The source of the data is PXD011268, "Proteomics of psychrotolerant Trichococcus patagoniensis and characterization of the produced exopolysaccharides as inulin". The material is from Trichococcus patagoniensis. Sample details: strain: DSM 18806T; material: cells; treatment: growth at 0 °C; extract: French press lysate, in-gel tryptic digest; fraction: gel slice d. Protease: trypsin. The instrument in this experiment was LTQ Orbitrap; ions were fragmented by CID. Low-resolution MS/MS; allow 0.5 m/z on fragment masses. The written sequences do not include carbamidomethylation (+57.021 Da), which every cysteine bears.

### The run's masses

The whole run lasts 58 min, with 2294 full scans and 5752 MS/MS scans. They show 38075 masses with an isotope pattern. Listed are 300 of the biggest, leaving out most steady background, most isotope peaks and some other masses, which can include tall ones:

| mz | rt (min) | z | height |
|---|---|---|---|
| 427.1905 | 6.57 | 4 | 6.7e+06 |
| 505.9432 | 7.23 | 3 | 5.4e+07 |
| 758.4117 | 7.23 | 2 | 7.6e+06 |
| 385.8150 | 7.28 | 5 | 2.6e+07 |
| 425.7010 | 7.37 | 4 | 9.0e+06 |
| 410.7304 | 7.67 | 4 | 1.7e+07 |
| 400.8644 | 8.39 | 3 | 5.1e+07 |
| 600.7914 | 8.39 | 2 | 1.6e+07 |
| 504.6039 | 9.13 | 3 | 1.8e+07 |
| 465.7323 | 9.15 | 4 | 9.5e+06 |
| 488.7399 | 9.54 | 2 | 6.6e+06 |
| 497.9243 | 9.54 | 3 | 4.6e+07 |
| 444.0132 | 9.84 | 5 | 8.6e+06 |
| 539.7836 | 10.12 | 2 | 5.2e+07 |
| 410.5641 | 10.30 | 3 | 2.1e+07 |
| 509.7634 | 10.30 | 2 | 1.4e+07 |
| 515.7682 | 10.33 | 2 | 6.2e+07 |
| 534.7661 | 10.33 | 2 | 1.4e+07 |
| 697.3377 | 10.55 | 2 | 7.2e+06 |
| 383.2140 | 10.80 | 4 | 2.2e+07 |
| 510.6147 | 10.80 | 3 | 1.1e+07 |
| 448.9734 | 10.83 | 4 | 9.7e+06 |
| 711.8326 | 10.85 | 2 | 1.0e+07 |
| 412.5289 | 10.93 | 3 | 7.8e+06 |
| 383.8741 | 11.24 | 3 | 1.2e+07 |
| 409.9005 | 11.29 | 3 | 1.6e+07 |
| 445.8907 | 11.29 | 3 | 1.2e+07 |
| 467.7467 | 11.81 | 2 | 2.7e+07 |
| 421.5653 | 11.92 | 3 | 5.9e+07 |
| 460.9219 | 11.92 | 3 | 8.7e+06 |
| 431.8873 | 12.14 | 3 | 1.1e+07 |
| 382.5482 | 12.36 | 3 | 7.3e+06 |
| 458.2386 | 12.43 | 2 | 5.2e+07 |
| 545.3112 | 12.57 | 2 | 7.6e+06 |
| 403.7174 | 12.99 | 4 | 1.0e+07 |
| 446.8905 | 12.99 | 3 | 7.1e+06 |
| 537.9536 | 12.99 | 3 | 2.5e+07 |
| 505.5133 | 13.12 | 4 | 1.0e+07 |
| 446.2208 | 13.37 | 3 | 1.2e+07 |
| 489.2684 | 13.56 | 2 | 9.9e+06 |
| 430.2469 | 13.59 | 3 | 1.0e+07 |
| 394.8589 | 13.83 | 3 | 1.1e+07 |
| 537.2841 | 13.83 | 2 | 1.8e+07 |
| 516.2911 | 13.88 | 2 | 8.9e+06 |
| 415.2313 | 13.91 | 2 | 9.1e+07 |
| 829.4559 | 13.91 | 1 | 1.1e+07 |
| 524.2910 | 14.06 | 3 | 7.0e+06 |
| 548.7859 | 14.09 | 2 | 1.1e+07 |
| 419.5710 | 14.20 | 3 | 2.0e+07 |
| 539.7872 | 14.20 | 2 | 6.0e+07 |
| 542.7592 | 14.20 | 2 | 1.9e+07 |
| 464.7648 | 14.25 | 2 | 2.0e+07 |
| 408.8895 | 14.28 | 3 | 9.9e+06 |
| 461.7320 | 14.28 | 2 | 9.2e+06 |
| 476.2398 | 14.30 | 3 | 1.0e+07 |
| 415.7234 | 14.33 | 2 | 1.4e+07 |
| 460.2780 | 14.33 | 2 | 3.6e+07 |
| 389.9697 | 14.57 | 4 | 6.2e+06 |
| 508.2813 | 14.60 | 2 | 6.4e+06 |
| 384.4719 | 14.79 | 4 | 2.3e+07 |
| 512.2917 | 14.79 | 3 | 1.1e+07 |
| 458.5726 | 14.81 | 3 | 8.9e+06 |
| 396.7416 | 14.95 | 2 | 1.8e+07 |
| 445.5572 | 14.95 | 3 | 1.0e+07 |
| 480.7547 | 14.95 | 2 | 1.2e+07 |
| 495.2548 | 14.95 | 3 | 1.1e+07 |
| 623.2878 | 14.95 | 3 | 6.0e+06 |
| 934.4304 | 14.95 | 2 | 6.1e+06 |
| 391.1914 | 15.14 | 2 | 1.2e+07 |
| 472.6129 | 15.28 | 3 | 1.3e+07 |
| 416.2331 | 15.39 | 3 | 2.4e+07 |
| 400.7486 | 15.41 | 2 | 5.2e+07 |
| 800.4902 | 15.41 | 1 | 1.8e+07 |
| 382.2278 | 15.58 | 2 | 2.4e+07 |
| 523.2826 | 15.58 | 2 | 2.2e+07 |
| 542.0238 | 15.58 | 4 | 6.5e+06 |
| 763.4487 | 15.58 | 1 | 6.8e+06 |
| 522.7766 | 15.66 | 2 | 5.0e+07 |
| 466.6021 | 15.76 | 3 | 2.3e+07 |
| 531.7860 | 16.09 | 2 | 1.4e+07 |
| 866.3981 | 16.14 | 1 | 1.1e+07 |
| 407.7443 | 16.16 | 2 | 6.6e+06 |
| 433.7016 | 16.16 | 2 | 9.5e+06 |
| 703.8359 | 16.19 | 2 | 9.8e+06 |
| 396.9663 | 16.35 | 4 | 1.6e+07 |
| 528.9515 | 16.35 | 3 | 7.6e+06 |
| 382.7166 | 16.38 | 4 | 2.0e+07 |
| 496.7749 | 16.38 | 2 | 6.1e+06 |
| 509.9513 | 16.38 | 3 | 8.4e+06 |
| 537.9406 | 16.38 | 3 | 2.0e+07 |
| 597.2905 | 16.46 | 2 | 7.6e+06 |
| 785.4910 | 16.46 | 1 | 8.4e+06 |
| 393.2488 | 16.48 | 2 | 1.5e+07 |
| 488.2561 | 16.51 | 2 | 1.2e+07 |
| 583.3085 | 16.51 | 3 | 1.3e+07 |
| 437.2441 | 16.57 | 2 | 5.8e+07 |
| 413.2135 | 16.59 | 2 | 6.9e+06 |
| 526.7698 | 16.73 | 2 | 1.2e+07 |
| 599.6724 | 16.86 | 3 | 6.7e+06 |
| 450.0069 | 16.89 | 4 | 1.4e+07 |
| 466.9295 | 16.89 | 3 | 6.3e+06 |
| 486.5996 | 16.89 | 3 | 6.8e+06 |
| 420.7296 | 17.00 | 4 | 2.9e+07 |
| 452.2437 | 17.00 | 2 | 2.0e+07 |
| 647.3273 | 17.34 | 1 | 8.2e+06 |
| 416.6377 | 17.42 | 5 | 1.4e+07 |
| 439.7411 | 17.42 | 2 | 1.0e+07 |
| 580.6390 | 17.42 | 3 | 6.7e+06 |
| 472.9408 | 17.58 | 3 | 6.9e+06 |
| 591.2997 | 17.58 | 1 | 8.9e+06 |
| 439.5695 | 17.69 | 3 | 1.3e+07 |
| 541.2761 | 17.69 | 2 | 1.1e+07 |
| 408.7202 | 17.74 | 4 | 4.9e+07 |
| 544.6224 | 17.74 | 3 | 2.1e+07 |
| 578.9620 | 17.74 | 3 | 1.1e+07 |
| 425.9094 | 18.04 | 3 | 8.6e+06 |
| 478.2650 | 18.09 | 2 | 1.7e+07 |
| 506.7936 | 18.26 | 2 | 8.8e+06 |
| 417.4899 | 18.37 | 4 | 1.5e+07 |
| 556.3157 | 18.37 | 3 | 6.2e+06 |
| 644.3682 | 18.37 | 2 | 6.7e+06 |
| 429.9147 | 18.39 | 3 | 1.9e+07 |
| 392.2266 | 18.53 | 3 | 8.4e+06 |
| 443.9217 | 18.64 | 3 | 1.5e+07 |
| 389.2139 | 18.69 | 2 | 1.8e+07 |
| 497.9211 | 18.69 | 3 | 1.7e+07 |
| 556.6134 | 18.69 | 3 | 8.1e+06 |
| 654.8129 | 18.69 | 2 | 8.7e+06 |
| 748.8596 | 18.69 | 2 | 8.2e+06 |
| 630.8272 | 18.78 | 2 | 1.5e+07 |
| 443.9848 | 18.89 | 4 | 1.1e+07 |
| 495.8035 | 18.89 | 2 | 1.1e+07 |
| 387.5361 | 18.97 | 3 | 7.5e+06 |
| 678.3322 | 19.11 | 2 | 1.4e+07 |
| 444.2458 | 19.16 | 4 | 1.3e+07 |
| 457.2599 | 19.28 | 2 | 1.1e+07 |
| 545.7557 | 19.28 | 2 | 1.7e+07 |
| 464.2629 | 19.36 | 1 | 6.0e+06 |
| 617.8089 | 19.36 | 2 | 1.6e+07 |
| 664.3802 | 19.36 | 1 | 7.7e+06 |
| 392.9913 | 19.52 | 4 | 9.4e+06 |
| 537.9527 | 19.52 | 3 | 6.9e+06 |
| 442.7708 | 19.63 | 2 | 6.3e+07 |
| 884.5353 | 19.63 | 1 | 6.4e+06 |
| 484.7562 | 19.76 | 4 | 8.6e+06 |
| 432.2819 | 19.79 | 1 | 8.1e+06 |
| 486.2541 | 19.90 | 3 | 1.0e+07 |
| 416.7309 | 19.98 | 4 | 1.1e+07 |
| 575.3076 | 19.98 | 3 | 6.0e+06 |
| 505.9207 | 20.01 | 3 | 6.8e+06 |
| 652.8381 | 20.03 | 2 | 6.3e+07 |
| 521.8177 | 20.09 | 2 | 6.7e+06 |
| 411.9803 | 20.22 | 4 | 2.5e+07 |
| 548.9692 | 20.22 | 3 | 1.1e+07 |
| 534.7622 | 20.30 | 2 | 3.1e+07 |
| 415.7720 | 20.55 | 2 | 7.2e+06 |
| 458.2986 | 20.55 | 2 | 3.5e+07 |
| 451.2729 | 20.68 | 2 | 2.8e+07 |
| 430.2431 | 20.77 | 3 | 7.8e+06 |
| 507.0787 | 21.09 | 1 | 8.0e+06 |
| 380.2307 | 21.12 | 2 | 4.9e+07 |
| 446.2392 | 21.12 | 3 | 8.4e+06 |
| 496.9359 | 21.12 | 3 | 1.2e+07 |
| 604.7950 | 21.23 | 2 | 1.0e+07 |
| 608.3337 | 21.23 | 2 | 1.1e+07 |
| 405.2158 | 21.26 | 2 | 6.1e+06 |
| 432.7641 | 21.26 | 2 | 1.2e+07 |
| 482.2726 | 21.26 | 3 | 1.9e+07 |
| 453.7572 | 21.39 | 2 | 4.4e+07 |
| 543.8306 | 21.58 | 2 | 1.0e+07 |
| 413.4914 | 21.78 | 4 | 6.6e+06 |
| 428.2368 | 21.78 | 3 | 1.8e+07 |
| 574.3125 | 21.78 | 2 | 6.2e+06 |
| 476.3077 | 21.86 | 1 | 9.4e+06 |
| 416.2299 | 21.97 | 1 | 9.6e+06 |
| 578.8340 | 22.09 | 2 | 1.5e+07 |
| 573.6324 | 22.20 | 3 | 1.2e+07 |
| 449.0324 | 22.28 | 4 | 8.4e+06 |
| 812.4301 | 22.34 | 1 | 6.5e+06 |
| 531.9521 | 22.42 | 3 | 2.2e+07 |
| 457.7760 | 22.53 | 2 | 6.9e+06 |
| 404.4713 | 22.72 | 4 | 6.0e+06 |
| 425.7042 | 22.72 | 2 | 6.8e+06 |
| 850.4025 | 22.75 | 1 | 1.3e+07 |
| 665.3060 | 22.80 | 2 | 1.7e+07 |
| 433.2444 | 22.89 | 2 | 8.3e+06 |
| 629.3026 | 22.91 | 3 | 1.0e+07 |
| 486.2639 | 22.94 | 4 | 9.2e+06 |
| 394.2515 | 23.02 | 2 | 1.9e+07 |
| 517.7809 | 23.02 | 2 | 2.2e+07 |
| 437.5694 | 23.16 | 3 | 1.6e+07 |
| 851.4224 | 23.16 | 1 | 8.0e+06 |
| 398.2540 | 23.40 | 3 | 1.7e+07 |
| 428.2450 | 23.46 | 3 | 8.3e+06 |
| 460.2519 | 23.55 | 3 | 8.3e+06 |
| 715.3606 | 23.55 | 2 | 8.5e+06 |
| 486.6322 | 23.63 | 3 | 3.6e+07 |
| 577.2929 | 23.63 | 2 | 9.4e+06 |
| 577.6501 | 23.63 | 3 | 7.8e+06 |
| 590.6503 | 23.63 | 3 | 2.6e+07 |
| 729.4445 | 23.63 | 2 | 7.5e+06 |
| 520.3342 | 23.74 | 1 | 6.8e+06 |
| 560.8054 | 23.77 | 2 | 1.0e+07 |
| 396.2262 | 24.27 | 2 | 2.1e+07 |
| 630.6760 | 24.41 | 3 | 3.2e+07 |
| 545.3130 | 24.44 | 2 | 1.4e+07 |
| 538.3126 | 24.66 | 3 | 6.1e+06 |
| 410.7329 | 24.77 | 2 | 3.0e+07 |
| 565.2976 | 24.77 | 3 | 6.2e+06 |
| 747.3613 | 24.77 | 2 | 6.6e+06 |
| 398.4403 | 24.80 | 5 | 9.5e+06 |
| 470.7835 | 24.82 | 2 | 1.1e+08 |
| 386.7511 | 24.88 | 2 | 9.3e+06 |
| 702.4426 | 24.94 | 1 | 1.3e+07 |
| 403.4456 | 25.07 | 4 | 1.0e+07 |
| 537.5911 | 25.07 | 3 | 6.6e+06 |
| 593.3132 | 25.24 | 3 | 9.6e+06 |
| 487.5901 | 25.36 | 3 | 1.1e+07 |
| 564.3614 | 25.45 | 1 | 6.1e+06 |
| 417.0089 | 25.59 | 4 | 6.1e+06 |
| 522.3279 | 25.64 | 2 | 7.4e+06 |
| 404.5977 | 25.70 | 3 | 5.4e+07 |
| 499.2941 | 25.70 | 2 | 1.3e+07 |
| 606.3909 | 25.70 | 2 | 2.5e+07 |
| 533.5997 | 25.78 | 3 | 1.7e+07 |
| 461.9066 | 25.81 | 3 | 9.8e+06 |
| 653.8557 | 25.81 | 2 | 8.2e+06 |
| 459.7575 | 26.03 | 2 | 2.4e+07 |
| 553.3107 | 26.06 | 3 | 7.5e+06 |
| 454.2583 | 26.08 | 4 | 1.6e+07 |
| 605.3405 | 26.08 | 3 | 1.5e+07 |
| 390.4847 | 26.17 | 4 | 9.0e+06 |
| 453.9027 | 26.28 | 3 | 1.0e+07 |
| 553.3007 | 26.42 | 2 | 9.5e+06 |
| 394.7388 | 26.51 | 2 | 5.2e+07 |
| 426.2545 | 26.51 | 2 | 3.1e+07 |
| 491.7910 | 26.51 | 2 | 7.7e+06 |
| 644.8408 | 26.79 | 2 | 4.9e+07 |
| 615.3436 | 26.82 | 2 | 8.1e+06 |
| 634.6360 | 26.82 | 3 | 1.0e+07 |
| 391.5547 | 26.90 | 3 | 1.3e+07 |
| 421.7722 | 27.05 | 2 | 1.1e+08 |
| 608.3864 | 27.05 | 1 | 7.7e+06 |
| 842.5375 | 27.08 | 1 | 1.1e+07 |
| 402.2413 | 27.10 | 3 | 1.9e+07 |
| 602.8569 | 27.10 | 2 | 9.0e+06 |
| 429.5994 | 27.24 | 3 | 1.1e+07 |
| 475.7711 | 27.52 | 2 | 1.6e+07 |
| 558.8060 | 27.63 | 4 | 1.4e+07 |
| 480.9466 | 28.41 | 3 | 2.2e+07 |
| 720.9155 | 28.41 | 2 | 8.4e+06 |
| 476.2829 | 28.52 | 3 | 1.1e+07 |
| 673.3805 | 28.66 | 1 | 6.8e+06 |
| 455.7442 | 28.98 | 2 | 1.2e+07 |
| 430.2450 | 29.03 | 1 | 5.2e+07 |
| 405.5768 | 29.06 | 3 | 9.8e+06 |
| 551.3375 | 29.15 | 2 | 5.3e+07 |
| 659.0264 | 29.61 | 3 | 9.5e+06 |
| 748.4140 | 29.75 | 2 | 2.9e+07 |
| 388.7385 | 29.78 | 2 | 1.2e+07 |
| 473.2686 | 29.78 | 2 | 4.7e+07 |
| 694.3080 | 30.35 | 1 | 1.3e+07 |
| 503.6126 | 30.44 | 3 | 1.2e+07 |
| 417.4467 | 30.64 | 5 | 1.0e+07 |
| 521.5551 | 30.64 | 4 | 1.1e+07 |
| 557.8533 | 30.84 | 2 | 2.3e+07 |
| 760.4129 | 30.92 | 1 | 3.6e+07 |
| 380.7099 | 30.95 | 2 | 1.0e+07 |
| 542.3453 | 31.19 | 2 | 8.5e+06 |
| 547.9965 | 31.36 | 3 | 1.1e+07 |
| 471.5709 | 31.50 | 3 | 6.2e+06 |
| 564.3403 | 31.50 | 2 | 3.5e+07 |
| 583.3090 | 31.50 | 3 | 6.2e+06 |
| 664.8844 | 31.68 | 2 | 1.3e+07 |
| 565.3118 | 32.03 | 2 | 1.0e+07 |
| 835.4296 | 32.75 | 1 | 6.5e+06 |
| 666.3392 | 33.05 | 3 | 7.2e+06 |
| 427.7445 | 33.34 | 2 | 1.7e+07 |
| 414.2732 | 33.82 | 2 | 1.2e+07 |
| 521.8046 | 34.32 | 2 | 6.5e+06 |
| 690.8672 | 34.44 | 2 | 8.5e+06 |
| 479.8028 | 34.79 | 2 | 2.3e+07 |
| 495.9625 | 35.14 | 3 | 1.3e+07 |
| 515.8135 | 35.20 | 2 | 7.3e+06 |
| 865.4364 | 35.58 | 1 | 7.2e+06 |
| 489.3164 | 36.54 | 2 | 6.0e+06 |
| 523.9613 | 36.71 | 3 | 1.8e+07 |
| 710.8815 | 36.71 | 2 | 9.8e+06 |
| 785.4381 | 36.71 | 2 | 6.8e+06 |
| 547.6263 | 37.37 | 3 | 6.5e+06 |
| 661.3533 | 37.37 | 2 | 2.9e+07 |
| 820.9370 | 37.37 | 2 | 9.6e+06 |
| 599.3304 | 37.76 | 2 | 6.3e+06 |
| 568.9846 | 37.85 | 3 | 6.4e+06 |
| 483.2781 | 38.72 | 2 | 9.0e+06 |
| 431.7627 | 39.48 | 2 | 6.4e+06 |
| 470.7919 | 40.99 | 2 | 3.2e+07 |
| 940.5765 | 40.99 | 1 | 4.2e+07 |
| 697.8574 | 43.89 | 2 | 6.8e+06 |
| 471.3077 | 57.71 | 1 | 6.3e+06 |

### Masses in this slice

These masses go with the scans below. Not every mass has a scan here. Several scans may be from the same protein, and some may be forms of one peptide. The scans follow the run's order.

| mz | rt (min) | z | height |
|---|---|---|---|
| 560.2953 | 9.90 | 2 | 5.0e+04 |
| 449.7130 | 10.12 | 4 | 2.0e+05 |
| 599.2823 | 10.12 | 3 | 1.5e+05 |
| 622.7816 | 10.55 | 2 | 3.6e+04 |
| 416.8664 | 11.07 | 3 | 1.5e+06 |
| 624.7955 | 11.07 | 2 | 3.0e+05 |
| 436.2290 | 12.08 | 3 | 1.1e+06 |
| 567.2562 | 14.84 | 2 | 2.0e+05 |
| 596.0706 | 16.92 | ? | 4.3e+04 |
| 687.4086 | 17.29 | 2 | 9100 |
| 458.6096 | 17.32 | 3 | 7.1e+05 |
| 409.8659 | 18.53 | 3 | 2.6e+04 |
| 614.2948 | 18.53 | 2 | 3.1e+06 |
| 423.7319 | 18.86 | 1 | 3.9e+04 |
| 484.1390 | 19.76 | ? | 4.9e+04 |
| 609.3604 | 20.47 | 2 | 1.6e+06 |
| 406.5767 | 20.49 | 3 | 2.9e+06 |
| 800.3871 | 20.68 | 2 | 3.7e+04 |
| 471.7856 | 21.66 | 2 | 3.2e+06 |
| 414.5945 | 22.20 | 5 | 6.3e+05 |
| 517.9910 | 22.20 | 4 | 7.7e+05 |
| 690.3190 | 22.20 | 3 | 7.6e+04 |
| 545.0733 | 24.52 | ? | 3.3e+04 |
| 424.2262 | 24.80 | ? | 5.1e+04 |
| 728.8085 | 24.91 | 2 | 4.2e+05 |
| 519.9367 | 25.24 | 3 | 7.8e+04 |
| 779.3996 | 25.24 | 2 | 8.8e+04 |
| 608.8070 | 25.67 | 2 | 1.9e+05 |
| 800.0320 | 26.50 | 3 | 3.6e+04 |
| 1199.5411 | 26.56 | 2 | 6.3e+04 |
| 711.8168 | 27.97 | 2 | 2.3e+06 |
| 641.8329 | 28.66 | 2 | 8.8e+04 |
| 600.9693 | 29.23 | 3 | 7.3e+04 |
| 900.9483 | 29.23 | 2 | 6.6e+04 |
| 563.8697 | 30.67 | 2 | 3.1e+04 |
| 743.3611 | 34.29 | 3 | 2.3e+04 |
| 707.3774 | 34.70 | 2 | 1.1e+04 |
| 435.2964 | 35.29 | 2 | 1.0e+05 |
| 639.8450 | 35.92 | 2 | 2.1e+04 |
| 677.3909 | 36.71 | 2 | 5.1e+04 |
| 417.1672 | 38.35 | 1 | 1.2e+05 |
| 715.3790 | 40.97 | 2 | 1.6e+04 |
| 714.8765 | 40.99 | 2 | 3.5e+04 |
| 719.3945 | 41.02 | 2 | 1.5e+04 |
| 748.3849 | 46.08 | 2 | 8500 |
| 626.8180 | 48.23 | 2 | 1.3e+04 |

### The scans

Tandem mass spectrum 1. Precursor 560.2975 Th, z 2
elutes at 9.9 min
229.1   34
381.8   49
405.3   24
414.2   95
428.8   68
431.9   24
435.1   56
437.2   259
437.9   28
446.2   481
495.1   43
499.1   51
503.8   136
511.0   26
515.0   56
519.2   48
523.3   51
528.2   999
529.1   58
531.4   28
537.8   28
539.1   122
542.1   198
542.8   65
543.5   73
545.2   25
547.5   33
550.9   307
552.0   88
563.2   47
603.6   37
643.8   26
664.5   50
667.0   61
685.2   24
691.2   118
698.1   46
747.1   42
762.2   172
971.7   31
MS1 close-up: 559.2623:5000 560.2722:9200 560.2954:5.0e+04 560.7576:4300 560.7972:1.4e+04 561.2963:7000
Suggested sequence: IDEAQKM[Oxidation]LR
Probability: 99%
Ion assignments:
229.1	b(2)
381.8	y(6)++
435.1	y(3)
437.2	y(7)-H2O++
446.2	y(7)++
503.8	y(8)++
539.1	b(5)-H2O
545.2	y(4)-H2O
550.9	precursor-H2O++
563.2	y(4)
685.2	b(6)
691.2	y(5)
762.2	y(6)

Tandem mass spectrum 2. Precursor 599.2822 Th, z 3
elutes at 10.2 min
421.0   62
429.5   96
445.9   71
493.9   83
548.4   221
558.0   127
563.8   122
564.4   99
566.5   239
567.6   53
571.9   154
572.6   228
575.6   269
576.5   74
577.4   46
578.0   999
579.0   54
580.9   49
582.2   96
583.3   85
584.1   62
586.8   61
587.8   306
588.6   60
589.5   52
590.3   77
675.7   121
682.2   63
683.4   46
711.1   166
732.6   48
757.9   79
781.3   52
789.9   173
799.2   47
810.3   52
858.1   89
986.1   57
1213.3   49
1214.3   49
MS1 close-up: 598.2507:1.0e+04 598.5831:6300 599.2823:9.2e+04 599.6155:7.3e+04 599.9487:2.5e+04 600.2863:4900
Suggested sequence: RNYNYM[Oxidation]QQVHNNKA
Probability: 99%
Ion assignments:
429.5	b(6)++
445.9	y(4)
493.9	b(7)++
558.0	b(8)++
675.7	b(10)++
682.2	y(6)
711.1	b(5)
732.6	b(11)++
789.9	b(12)++
810.3	y(7)
858.1	b(6)
986.1	b(7)
1213.3	b(9)

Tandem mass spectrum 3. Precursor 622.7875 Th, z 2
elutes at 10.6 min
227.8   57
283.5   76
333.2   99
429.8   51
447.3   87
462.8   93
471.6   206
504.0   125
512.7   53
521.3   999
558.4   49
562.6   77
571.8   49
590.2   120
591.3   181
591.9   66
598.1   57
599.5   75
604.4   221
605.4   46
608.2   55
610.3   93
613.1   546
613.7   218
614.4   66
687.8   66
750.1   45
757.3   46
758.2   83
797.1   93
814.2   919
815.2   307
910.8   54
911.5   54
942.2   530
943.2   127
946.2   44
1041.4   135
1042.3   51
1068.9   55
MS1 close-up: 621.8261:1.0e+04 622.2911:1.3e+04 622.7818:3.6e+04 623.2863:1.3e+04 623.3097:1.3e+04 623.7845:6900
Suggested sequence: TTVQGM[Oxidation]YNSAR with an M+1 precursor
Probability: 90%
Ion assignments:
333.2	y(3)
447.3	y(4)
462.8	y(8)-H2O++
471.6	y(8)++
521.3	y(9)++
571.8	y(10)++
610.3	y(5)
613.1	precursor-H2O++
757.3	y(6)
797.1	b(7) or y(7)-NH3
814.2	y(7)
815.2	y(7) 13C
911.5	b(8)
942.2	y(8)
943.2	y(8) 13C
1041.4	y(9)
1042.3	y(9) 13C

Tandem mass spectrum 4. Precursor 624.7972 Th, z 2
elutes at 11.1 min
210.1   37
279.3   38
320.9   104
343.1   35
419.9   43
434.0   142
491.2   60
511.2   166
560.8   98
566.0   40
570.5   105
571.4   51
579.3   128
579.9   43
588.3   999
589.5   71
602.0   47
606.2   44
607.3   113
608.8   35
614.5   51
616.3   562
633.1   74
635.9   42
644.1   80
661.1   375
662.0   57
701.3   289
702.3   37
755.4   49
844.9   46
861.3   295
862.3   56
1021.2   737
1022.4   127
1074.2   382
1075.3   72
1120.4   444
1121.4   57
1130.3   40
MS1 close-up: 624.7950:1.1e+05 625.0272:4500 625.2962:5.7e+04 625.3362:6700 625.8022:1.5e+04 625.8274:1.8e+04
Suggested sequence: KVCCLPSNDR
Probability: 99%
Ion assignments:
210.1	b(2)-H2O
491.2	y(4)
511.2	y(8)++
560.8	y(9)++
588.3	y(5)
644.1	b(5)-NH3
661.1	b(5)
662.0	b(5) 13C
701.3	y(6)
702.3	y(6) 13C
861.3	y(7)
862.3	y(7) 13C
1021.2	y(8)
1074.2	b(9)
1075.3	b(9) 13C
1120.4	y(9)
1121.4	y(9) 13C

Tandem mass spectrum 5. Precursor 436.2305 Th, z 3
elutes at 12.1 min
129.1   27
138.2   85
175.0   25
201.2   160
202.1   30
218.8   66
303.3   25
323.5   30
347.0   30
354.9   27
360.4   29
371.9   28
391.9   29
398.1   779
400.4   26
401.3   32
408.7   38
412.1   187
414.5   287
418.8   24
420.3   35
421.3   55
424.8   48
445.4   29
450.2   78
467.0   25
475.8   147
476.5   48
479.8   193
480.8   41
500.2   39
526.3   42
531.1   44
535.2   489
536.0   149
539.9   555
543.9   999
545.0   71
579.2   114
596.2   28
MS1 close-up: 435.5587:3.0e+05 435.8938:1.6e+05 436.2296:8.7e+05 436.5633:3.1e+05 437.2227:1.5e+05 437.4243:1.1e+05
Suggested sequence: DIKNEKEFQR
Probability: 99%
Ion assignments:
175.0	y(1)
201.2	a(2)
303.3	y(2)
398.1	y(9)+++
418.8	y(6)++
450.2	y(3)
475.8	y(7)++
539.9	y(8)++
579.2	y(4)

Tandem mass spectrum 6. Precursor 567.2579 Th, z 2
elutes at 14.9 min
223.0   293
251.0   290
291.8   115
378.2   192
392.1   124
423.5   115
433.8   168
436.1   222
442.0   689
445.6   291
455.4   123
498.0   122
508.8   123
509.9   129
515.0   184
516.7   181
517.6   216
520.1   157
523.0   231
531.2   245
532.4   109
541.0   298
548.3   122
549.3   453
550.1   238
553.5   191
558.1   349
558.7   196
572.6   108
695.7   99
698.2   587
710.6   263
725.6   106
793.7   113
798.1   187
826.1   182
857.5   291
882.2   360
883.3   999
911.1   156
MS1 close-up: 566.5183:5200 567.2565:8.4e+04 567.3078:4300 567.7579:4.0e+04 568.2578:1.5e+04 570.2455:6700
Suggested sequence: SYGQQM[Oxidation]TFR
Probability: 95%
Ion assignments:
223.0	a(2)
251.0	b(2)
436.1	b(4)
442.0	y(7)++
558.1	precursor-H2O++
698.2	y(5)
883.3	y(7)

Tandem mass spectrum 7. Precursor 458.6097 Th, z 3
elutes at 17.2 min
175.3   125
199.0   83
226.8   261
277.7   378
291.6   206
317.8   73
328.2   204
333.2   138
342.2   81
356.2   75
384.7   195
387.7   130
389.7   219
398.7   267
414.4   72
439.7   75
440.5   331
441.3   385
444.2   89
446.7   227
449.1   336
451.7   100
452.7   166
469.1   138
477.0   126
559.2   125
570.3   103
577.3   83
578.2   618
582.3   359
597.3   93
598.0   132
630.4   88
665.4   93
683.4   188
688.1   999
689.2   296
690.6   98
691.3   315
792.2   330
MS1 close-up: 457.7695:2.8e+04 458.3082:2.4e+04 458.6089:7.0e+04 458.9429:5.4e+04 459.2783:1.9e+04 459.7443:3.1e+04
Suggested sequence: RKAIITLTENSK
Probability: 99%
Ion assignments:
291.6	b(5)++
328.2	a(3)
333.2	b(6)-H2O++
342.2	b(6)++
356.2	b(3)
389.7	b(7)-H2O++
398.7	b(7)++
444.2	y(8)-H2O++
449.1	b(8)++
452.7	precursor-H2O+++
469.1	b(4)
477.0	y(4)
578.2	y(5)
582.3	b(5)
683.4	b(6)
691.3	y(6)
792.2	y(7)

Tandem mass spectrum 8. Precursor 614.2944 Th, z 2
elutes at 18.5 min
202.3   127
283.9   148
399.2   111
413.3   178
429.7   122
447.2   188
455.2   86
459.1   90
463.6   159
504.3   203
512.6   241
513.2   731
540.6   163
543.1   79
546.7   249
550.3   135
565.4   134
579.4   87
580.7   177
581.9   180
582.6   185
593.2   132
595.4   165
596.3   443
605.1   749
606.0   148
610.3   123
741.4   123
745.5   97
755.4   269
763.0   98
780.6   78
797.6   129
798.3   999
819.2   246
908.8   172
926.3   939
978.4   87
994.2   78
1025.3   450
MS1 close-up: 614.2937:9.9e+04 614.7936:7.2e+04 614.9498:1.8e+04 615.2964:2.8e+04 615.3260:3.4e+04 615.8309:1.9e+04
Suggested sequence: TTVQGMYNSAR
Probability: 99%
Ion assignments:
413.3	b(4)-NH3
447.2	y(4)
463.6	y(8)++
513.2	y(9)++
593.2	y(5)-NH3
605.1	precursor-H2O++
610.3	y(5)
741.4	y(6)
798.3	y(7)
926.3	y(8)
1025.3	y(9)

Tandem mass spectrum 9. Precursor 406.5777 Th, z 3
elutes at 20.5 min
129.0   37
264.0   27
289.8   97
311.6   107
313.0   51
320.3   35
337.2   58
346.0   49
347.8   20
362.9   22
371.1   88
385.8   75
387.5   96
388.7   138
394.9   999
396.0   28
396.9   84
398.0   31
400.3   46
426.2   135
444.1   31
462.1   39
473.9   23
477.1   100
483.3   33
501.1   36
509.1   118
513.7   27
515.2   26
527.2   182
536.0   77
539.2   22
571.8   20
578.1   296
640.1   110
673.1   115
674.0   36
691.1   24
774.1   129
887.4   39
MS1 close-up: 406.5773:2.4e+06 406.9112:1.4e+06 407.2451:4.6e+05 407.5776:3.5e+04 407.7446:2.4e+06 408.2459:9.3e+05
Compared with scan 7, this peptide measures about 156.10 Da lighter. Shared peaks include that scan's y(4), y(5) and y(6). Moved by the same mass, divided by the ion's charge: scan 7's b(4) to 313.0 (b(3) here), b(5) to 426.2 (b(4) here), b(6) to 527.2 (b(5) here), b(6)++ to 264.0 (b(5)++ here), b(8)++ to 371.1 (b(7)++ here).
Suggested sequence: KAIITLTENSK
Probability: 99%
Ion assignments:
129.0	y(1)-H2O
264.0	b(5)++
289.8	y(5)++
311.6	b(6)-H2O++
313.0	b(3)
346.0	y(6)++
371.1	b(7)++
387.5	y(7)-H2O++
396.9	y(7)++
426.2	b(4)
444.1	y(8)-H2O++
477.1	y(4)
527.2	b(5)
578.1	y(5)
691.1	y(6)
887.4	y(8)-H2O

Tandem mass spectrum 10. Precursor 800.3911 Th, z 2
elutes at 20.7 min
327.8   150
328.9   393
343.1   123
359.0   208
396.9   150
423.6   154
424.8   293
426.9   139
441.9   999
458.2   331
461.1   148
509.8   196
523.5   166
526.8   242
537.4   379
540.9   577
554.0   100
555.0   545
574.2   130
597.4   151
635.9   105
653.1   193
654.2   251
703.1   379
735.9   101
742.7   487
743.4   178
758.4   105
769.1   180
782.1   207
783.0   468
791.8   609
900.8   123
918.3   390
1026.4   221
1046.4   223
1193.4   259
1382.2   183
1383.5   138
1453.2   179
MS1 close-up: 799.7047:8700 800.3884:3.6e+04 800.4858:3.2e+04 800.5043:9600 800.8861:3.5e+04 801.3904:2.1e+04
Suggested sequence: unidentified

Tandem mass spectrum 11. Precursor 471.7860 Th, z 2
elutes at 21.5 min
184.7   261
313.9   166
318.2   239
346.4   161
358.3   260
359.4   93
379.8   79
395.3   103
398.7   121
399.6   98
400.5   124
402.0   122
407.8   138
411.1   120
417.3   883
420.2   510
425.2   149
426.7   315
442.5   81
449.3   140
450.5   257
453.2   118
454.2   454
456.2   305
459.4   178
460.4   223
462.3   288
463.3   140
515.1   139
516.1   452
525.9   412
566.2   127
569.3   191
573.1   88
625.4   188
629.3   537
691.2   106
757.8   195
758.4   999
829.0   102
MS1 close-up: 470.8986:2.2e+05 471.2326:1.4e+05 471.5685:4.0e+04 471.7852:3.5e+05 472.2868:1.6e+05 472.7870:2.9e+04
Suggested sequence: LAELVVNGK
Probability: 99%
Ion assignments:
313.9	b(3)
318.2	y(3)
379.8	y(7)++
417.3	y(4)
516.1	y(5)
625.4	b(6)
629.3	y(6)
758.4	y(7)

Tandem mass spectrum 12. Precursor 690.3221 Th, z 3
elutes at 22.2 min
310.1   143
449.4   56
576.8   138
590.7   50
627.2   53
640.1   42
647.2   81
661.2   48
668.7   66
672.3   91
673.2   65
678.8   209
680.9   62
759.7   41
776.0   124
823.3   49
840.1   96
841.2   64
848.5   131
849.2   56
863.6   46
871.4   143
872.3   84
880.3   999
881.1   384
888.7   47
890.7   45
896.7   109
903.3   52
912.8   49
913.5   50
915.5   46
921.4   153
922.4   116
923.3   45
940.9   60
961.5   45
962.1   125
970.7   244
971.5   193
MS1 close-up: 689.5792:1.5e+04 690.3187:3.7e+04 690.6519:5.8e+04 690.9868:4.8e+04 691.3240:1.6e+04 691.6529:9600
Suggested sequence: KVCYFCANHIDHVDYK
Probability: 99%
Ion assignments:
310.1	y(2)
590.7	b(9)++
647.2	b(10)++
661.2	y(5)
871.4	y(7)-H2O or b(14)-H2O++
880.3	b(14)++
921.4	y(14)++
962.1	b(15)++ or y(15)-H2O++
970.7	y(15)++

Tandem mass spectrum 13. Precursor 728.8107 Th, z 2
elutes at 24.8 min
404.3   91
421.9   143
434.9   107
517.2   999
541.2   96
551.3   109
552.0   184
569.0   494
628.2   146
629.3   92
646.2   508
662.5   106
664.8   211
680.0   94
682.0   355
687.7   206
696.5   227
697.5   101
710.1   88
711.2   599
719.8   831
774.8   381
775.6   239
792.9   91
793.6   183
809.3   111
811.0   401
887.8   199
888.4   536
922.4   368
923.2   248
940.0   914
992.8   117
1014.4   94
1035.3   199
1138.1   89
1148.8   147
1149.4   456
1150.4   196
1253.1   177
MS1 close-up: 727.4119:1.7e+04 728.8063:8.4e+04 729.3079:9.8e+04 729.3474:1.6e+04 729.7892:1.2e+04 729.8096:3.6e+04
Suggested sequence: CM[Oxidation]NFLEEPTDGK
Probability: 99%
Ion assignments:
421.9	b(3)
517.2	y(5)
541.2	a(4)
552.0	b(4)-NH3
569.0	b(4)
628.2	y(6)-H2O
646.2	y(6)
682.0	b(5)
719.8	precursor-H2O++
811.0	b(6)
888.4	y(8)
940.0	b(7)
1035.3	y(9)
1138.1	b(9)
1149.4	y(10)
1150.4	y(10) 13C
1253.1	b(10)

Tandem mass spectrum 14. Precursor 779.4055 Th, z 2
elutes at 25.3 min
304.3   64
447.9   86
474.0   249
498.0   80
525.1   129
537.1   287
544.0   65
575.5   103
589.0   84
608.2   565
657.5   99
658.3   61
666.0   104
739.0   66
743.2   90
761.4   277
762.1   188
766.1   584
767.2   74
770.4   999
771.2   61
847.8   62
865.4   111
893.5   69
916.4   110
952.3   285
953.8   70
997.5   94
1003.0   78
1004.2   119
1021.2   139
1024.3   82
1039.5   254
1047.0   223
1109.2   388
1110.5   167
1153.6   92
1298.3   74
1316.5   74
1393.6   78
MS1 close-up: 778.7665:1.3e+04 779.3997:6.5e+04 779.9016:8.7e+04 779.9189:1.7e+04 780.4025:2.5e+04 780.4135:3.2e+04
Suggested sequence: QLYNSSVTQYNIK
Probability: 99%
Ion assignments:
537.1	y(4)
589.0	b(5)-NH3
766.1	y(6)
767.2	y(6) 13C
770.4	precursor-H2O++
865.4	y(7)
893.5	b(8)
952.3	y(8)
1004.2	b(9)-NH3
1021.2	b(9)
1039.5	y(9)
1153.6	y(10)
1298.3	b(11)
1316.5	y(11)
1393.6	b(12)-H2O

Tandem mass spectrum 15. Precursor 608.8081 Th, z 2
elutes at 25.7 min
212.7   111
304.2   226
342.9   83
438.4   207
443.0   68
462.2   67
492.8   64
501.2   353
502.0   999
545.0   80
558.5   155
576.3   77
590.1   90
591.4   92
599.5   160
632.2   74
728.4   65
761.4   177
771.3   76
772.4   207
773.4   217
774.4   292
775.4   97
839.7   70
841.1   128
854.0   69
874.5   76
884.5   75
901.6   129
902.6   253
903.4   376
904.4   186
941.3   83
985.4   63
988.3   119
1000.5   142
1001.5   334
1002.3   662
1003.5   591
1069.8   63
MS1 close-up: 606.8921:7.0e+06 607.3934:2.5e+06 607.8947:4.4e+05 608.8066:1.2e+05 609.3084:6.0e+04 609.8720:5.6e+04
Suggested sequence: DINLEVAEGEK
Probability: 90%
Ion assignments:
342.9	b(3)
462.2	y(4)
599.5	precursor-H2O++
632.2	y(6)
761.4	y(7)
874.5	y(8)
884.5	b(8)
941.3	b(9)
988.3	y(9)

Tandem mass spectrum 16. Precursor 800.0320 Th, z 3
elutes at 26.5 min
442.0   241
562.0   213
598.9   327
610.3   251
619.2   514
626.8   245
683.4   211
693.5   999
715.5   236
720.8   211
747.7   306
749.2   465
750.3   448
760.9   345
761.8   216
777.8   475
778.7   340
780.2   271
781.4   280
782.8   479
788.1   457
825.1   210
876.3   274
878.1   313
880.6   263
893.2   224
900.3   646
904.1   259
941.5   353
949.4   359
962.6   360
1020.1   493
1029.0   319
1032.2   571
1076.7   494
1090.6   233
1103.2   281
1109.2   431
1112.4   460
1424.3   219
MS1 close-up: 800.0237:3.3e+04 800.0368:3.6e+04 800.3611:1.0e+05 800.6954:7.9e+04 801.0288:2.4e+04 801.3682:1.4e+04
Suggested sequence: LIDQEGFTQEQCAEQM[Oxidation]DIAR
Probability: 90%
Ion assignments:
442.0	a(4)
598.9	b(5)
610.3	y(10)-H2O++ or y(10)-NH3++
619.2	y(10)++
683.4	y(11)++
747.7	y(12)++
749.2	y(6)
760.9	b(13)++
825.1	b(14)++
876.3	a(8)
878.1	y(7)
880.6	b(15)-H2O++ or b(15)-NH3++
900.3	y(15)++
904.1	b(8)
949.4	y(8)
962.6	b(16)++
1020.1	b(17)++
1029.0	y(17)++
1032.2	b(9)
1076.7	b(18)++
1103.2	b(19)-H2O++
1109.2	y(9)
1112.4	b(19)++

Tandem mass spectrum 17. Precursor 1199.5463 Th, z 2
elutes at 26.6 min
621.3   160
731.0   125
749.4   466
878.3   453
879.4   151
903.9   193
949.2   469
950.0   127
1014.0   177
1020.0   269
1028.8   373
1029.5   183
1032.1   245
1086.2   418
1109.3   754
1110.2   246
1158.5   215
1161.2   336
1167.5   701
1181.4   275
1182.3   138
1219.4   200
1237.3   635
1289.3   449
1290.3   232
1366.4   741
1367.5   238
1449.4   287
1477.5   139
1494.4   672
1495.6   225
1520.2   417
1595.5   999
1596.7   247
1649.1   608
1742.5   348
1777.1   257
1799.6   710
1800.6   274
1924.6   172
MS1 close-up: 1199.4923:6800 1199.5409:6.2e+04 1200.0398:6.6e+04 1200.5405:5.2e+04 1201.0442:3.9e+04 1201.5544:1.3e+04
The same neutral mass as scan 16, at another charge and at about the same time. The peaks in common include that scan's b(9), y(7), y(8), y(9) and y(17)++.
Suggested sequence: LIDQEGFTQEQCAEQM[Oxidation]DIAR
Probability: 99%
Ion assignments:
621.3	y(5)
878.3	y(7)
879.4	y(7) 13C
949.2	y(8)
950.0	y(8) 13C
1028.8	y(17)++
1032.1	b(9)
1086.2	y(18)++
1109.3	y(9)
1110.2	y(9) 13C
1237.3	y(10)
1289.3	b(11)
1290.3	b(11) 13C
1366.4	y(11)
1367.5	y(11) 13C
1449.4	b(12)
1494.4	y(12)
1495.6	y(12) 13C
1595.5	y(13)
1742.5	y(14)
1799.6	y(15)
1800.6	y(15) 13C
1924.6	b(16)

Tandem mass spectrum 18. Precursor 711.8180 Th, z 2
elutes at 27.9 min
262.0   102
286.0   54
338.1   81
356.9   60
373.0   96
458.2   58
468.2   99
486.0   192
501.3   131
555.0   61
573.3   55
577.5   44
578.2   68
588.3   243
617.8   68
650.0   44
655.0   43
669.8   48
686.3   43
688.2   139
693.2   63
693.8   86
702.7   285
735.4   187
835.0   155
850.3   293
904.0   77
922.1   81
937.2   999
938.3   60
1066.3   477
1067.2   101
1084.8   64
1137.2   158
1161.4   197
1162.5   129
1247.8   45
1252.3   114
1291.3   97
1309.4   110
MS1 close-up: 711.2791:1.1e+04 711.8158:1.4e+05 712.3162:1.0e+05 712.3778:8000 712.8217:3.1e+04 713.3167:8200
Suggested sequence: IGDAESDFSYYR
Probability: 99%
Ion assignments:
286.0	b(3)
338.1	y(2)
356.9	b(4)
458.2	a(5)
468.2	b(5)-H2O
486.0	b(5)
501.3	y(3)
555.0	b(6)-H2O
573.3	b(6)
588.3	y(4)
617.8	y(10)-H2O++
655.0	y(11)++
688.2	b(7)
702.7	precursor-H2O++
735.4	y(5)
835.0	b(8)
850.3	y(6)
922.1	b(9)
937.2	y(7)
938.3	y(7) 13C
1066.3	y(8)
1137.2	y(9)
1252.3	y(10)
1291.3	y(11)-H2O
1309.4	y(11)

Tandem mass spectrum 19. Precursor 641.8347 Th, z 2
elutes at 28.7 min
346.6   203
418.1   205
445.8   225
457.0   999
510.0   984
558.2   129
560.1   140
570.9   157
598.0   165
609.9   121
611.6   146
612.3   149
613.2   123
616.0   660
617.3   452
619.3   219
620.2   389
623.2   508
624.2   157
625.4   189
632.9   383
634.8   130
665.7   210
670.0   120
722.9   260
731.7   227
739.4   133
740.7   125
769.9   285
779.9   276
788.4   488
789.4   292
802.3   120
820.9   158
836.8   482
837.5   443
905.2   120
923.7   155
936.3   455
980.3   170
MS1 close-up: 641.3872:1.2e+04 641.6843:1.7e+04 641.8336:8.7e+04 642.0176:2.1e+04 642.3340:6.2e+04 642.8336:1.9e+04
Suggested sequence: AAGFVGYGSLGGAR
Probability: 99%
Ion assignments:
418.1	a(5)
445.8	b(5)
560.1	y(6)
570.9	y(12)++
617.3	y(7)
632.9	precursor-H2O++
837.5	y(9)
905.2	b(10)-H2O
936.3	y(10)
980.3	b(11)

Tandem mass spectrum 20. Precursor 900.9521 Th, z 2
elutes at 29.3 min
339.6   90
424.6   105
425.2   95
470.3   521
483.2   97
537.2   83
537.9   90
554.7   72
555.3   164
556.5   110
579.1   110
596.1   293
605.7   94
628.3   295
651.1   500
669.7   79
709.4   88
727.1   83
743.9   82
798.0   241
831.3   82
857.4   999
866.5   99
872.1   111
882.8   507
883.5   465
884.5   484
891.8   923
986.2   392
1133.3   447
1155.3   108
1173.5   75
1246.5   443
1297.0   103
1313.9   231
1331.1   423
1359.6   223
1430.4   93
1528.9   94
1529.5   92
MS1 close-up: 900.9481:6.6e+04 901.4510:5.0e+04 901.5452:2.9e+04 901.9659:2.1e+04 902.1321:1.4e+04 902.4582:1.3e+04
Suggested sequence: QNQALLFNEDGTPTPR
Probability: 98%
Ion assignments:
425.2	b(4)-NH3
470.3	y(4)
537.2	b(5)-H2O
555.3	b(5)
628.3	y(6)
872.1	y(8)
891.8	precursor-H2O++
986.2	y(9)
1133.3	y(10)
1173.5	b(10)
1246.5	y(11)
1359.6	y(12)
1430.4	y(13)
1529.5	b(14)

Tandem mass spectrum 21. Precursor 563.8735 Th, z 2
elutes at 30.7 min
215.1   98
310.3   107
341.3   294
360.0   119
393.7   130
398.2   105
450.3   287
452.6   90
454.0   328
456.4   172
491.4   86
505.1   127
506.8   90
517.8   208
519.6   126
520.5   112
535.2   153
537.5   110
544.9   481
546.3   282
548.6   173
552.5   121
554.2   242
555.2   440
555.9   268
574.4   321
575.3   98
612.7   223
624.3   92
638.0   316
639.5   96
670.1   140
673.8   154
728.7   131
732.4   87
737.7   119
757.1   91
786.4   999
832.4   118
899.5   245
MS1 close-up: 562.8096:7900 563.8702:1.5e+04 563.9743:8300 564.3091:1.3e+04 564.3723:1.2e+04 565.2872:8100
Suggested sequence: NLILVGIKTR
Probability: 90%
Ion assignments:
341.3	b(3)
450.3	y(8)++
506.8	y(9)++
535.2	b(5)-H2O
555.2	precursor-H2O++
574.4	y(5)
575.3	y(5) 13C
786.4	y(7)
899.5	y(8)

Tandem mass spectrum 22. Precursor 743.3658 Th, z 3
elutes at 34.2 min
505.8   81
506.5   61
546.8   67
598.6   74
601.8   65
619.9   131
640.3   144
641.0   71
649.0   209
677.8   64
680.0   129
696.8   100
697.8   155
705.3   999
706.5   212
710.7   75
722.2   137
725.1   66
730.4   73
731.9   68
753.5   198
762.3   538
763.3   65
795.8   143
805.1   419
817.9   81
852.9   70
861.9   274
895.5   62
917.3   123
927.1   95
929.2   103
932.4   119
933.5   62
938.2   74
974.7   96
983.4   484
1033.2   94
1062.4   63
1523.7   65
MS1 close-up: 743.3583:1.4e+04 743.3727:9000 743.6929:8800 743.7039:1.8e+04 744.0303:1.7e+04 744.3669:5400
Suggested sequence: DM[Oxidation]NENPVLHETNIPFSVAGK
Probability: 90%
Ion assignments:
505.8	b(4)
598.6	b(10)++
601.8	b(5)-H2O
619.9	b(5)
641.0	y(12)-H2O++
649.0	b(11)++
696.8	b(12)-H2O++
697.8	y(13)-H2O++
753.5	b(13)-H2O++ or b(13)-NH3++
762.3	b(13)++
795.8	y(15)-H2O++
805.1	y(15)++
852.9	y(16)-H2O++
861.9	y(16)++
917.3	y(17)-H2O++
929.2	b(8)
932.4	y(9)
933.5	y(9) 13C
974.7	y(18)-NH3++ or y(18)-H2O++
983.4	y(18)++
1033.2	y(10)

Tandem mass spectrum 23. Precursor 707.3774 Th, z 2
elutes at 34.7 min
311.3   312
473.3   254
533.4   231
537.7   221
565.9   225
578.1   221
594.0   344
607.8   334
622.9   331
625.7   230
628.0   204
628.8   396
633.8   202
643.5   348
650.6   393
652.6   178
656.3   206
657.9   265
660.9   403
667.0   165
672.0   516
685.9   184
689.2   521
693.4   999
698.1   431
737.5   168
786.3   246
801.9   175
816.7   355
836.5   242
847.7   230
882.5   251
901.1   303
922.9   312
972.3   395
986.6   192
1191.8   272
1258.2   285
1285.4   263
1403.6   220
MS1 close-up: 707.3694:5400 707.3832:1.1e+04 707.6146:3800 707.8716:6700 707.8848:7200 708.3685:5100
Suggested sequence: none found

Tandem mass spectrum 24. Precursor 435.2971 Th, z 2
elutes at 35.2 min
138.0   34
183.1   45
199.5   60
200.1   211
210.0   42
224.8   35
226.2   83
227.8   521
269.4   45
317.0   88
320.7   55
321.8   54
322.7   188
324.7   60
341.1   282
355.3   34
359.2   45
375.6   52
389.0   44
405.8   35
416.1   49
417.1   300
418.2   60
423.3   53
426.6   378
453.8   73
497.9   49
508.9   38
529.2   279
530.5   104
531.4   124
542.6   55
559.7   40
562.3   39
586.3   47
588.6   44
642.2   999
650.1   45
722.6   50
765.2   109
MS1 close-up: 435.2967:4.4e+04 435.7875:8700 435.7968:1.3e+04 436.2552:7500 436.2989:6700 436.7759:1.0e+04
Compared with scan 21, this peptide measures about 257.15 Da lighter. Recurring here: that scan's b(3). Shifted by that mass: that scan's y(5) to 317.0 (y(3) here), y(7) to 529.2 (y(5) here), y(8) to 642.2 (y(6) here).
Suggested sequence: NLILVGIK
Probability: 85%
Ion assignments:
200.1	a(2)
210.0	b(2)-H2O
227.8	b(2)
317.0	y(3)
341.1	b(3)
416.1	y(4)
426.6	precursor-H2O++
529.2	y(5)
642.2	y(6)

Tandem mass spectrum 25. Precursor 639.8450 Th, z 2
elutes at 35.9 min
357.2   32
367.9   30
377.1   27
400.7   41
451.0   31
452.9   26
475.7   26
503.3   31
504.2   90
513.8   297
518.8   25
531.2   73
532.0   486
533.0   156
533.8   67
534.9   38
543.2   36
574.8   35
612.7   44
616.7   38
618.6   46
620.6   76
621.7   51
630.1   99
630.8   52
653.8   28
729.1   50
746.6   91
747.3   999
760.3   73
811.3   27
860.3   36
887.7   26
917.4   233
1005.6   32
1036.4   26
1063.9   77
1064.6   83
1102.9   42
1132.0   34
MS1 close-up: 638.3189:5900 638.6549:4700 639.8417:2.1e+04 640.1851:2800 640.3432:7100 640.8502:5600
Suggested sequence: TIFGIPGM[Oxidation]EGLK
Probability: 90%
Ion assignments:
504.2	a(5)
532.0	b(5)
533.0	b(5) 13C
630.8	precursor-H2O++
747.3	y(7)
860.3	y(8)
917.4	y(9)
1064.6	y(10)

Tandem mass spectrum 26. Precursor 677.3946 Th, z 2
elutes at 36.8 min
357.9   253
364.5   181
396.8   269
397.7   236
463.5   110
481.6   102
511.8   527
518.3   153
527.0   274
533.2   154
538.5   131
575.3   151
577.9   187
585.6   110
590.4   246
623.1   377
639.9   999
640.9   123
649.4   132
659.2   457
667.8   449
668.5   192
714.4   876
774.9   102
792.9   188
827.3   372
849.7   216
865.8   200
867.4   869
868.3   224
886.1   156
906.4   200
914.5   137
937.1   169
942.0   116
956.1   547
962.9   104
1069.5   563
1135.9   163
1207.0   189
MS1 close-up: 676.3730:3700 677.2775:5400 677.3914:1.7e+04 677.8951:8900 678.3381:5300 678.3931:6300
Suggested sequence: ANVLELPSLQAAK
Probability: 90%
Ion assignments:
527.0	b(5)
639.9	b(6)
640.9	b(6) 13C
714.4	y(7)
827.3	y(8)
937.1	b(9)
956.1	y(9)
1069.5	y(10)

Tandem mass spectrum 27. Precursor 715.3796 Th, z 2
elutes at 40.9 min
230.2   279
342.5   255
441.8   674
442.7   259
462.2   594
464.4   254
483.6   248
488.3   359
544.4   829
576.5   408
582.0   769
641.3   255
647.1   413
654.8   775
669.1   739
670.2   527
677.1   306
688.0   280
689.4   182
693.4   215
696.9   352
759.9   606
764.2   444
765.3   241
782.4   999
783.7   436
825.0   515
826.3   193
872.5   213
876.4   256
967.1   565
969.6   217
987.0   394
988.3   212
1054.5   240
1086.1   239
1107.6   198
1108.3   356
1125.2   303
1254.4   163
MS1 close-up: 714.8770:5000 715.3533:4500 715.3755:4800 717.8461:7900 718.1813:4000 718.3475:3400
Suggested sequence: DNIVNIIANSAER with an M+1 precursor
Probability: 99%
Ion assignments:
441.8	b(4)
442.7	b(4) 13C
462.2	y(4)
647.1	y(6)
669.1	b(6)
759.9	y(7)
764.2	b(7)-H2O
782.4	b(7)
967.1	b(9)
1054.5	b(10)
1125.2	b(11)
1254.4	b(12)

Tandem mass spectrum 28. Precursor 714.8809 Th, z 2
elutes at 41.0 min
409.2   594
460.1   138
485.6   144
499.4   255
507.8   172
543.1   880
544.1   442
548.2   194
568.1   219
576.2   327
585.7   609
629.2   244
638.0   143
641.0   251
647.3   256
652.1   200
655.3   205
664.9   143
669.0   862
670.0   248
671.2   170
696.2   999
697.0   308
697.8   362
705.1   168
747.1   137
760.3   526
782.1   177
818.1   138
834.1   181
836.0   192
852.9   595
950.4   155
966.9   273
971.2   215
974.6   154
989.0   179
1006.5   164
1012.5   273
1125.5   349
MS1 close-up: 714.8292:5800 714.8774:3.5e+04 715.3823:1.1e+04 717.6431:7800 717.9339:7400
Suggested sequence: DNIVNIIANSAER
Probability: 90%
Ion assignments:
576.2	y(5)
629.2	y(6)-H2O
647.3	y(6)
760.3	y(7)
950.4	b(9)-NH3
1125.5	b(11)

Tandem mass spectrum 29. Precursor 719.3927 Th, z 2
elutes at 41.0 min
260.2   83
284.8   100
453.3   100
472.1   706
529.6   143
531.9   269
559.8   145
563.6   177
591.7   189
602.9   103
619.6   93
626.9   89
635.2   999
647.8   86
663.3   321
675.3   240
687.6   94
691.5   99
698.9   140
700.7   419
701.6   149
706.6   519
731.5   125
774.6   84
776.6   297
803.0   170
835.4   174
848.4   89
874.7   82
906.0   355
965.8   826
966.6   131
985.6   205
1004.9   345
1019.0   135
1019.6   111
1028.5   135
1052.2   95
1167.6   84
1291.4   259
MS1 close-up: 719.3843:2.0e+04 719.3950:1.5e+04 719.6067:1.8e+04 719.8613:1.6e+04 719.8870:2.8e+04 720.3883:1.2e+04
Suggested sequence: TVFALAEAYPDLK
Probability: 99%
Ion assignments:
260.2	y(2)
472.1	y(4)
602.9	b(6)
635.2	y(5)
706.6	y(6)
803.0	b(8)
835.4	y(7)
906.0	y(8)
1019.6	y(9)
1291.4	b(12)

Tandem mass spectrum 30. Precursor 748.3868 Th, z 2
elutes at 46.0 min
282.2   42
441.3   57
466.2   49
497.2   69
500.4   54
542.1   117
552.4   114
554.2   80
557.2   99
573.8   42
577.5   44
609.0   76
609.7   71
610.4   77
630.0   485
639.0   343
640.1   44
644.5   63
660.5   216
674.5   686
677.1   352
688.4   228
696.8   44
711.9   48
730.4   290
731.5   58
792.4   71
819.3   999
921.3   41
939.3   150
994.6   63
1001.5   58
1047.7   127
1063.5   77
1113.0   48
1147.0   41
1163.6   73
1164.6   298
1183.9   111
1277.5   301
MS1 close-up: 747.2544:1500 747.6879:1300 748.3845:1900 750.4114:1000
Suggested sequence: SRIM[Oxidation]ALMPFTLAE
Probability: 98%
Ion assignments:
557.2	b(5)-H2O
677.1	y(6)
688.4	b(6)
819.3	b(7)
921.3	y(8)
1063.5	b(9)
1164.6	b(10)
1277.5	b(11)

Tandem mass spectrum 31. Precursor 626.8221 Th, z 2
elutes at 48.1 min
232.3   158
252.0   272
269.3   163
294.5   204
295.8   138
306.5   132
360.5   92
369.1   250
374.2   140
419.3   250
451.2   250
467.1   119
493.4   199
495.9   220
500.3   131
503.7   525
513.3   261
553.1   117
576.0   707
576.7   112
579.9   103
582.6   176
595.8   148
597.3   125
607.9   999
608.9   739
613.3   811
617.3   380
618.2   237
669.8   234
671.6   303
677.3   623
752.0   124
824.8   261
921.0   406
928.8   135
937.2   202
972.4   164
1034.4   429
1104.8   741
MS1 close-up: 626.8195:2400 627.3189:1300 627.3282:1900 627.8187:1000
Compared with scan 30, this peptide measures about 243.13 Da lighter. The peaks in common include scan 30's y(6). Shifted by that mass: that scan's b(7) to 576.0 (b(5) here), b(10) to 921.0 (b(8) here), b(11) to 1034.4 (b(9) here).
Suggested sequence: IMALM[Oxidation]PFTLAE
Probability: 98%
Ion assignments:
576.0	b(5)
579.9	y(5)
617.3	precursor-H2O++
677.3	y(6)
921.0	b(8)
937.2	y(8)
1034.4	b(9)

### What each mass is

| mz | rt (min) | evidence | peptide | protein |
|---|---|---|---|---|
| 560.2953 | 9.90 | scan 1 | IDEAQKM[Oxidation]LR | Helix-turn-helix protein (A0A2T5INV2) |
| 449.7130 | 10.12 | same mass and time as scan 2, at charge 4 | RNYNYM[Oxidation]QQVHNNKA | RpiR family transcriptional regulator (A0A2T5IDC1) |
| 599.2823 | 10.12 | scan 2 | RNYNYM[Oxidation]QQVHNNKA | RpiR family transcriptional regulator (A0A2T5IDC1) |
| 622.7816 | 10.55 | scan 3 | TTVQGM[Oxidation]YNSAR with an M+1 precursor | UPF0251 protein C8U37_10850 (A0A2T5IL03) |
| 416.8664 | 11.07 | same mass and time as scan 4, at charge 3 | KVCCLPSNDR | UPF0251 protein C8U37_10850 (A0A2T5IL03) |
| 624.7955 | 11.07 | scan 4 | KVCCLPSNDR | UPF0251 protein C8U37_10850 (A0A2T5IL03) |
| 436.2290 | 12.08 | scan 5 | DIKNEKEFQR | atpC |
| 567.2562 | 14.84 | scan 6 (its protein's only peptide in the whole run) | SYGQQM[Oxidation]TFR | Maltose/maltodextrin transport system permease protein (A0A2T5INQ5) (rests on one peptide) |
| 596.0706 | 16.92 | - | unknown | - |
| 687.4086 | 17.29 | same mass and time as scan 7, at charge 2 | RKAIITLTENSK | rplW |
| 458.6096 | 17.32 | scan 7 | RKAIITLTENSK | rplW |
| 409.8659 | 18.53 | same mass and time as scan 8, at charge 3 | TTVQGMYNSAR | UPF0251 protein C8U37_10850 (A0A2T5IL03) |
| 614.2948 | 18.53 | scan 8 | TTVQGMYNSAR | UPF0251 protein C8U37_10850 (A0A2T5IL03) |
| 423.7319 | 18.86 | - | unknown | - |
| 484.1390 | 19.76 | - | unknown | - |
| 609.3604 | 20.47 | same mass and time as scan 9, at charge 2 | KAIITLTENSK | rplW |
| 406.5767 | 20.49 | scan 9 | KAIITLTENSK | rplW |
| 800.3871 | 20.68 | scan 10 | unknown | - |
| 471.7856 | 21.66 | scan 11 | LAELVVNGK | UPF0251 protein C8U37_10850 (A0A2T5IL03) |
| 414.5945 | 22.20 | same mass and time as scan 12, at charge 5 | KVCYFCANHIDHVDYK | rpsR |
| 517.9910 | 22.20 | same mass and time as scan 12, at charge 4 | KVCYFCANHIDHVDYK | rpsR |
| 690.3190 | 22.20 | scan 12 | KVCYFCANHIDHVDYK | rpsR |
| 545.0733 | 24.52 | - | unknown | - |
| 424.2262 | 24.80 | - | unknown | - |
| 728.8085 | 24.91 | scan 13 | CM[Oxidation]NFLEEPTDGK | Putative glutamine transport system ATP-binding protein (A0A2T5IHM0) |
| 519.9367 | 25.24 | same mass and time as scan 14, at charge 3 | QLYNSSVTQYNIK | LemA protein (A0A2T5IF42) |
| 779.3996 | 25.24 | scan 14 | QLYNSSVTQYNIK | LemA protein (A0A2T5IF42) |
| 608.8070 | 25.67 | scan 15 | DINLEVAEGEK | Putative glutamine transport system ATP-binding protein (A0A2T5IHM0) |
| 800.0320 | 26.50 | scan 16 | LIDQEGFTQEQCAEQM[Oxidation]DIAR | UPF0251 protein C8U37_10850 (A0A2T5IL03) |
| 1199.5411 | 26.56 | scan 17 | LIDQEGFTQEQCAEQM[Oxidation]DIAR | UPF0251 protein C8U37_10850 (A0A2T5IL03) |
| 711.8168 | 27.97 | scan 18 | IGDAESDFSYYR | Helix-turn-helix protein (A0A2T5INV2) |
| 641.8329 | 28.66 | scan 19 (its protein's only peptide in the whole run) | AAGFVGYGSLGGAR | NAD(P)H-dependent FMN reductase (A0A2T5IAS9) (rests on one peptide) |
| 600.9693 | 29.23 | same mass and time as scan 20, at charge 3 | QNQALLFNEDGTPTPR | NAD(P)-dependent dehydrogenase (Short-subunit alcohol dehydrogenase family) (A0A2T5IPD9) |
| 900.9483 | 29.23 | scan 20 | QNQALLFNEDGTPTPR | NAD(P)-dependent dehydrogenase (Short-subunit alcohol dehydrogenase family) (A0A2T5IPD9) |
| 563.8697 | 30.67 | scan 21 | NLILVGIKTR | pyrR |
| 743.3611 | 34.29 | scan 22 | DM[Oxidation]NENPVLHETNIPFSVAGK | pyrR |
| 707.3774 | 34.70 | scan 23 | unknown | - |
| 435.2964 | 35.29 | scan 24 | NLILVGIK | pyrR |
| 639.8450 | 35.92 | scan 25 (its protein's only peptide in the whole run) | TIFGIPGM[Oxidation]EGLK | HAD superfamily hydrolase (TIGR01549 family) (A0A2T5IAZ8) (rests on one peptide) |
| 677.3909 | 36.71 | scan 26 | ANVLELPSLQAAK | NAD(P)-dependent dehydrogenase (Short-subunit alcohol dehydrogenase family) (A0A2T5IPD9) |
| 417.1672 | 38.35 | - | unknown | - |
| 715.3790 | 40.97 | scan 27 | DNIVNIIANSAER with an M+1 precursor | atpC |
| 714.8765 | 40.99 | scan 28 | DNIVNIIANSAER | atpC |
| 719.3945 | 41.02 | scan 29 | TVFALAEAYPDLK | LemA protein (A0A2T5IF42) |
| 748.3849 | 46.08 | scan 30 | SRIM[Oxidation]ALMPFTLAE | rpsR |
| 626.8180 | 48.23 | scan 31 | IMALM[Oxidation]PFTLAE | rpsR |

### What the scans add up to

- Scans 1 and 18: 2 peptides of Helix-turn-helix protein (C8U37_104135, A0A2T5INV2). These scans cover residues 96-107 and 220-228 of its 270 residues.
- Scans 3, 4, 8, 11, 16 and 17: 4 peptides of UPF0251 protein C8U37_10850 (C8U37_10850, A0A2T5IL03). These scans cover residues 9-18, 44-74 and 77-85 of its 149 residues.
- Scans 5, 27 and 28: 2 peptides of ATP synthase epsilon chain (atpC, A0A2T5IN52). These scans cover residues 75-87 and 112-121 of its 141 residues.
- Scans 7 and 9: 2 peptides of Large ribosomal subunit protein uL23 (rplW, A0A2T5IPA0). These scans cover residues 76-87 of its 94 residues.
- Scans 12, 30 and 31: 3 peptides of Small ribosomal subunit protein bS18 (rpsR, A0A2T5III7). These scans cover residues 15-30 and 68-80 of its 80 residues.
- Scans 13 and 15: 2 peptides of Putative glutamine transport system ATP-binding protein (C8U37_11424, A0A2T5IHM0). These scans cover residues 19-29 and 46-57 of its 240 residues.
- Scans 14 and 29: 2 peptides of LemA protein (C8U37_11740, A0A2T5IF42). These scans cover residues 102-114 and 138-150 of its 185 residues.
- Scans 20 and 26: 2 peptides of NAD(P)-dependent dehydrogenase (Short-subunit alcohol dehydrogenase family) (C8U37_10377, A0A2T5IPD9). These scans cover residues 67-79 and 214-229 of its 281 residues.
- Scans 21, 22 and 24: 3 peptides of Bifunctional protein PyrR (pyrR, A0A2T5IL20). These scans cover residues 33-42 and 79-98 of its 179 residues.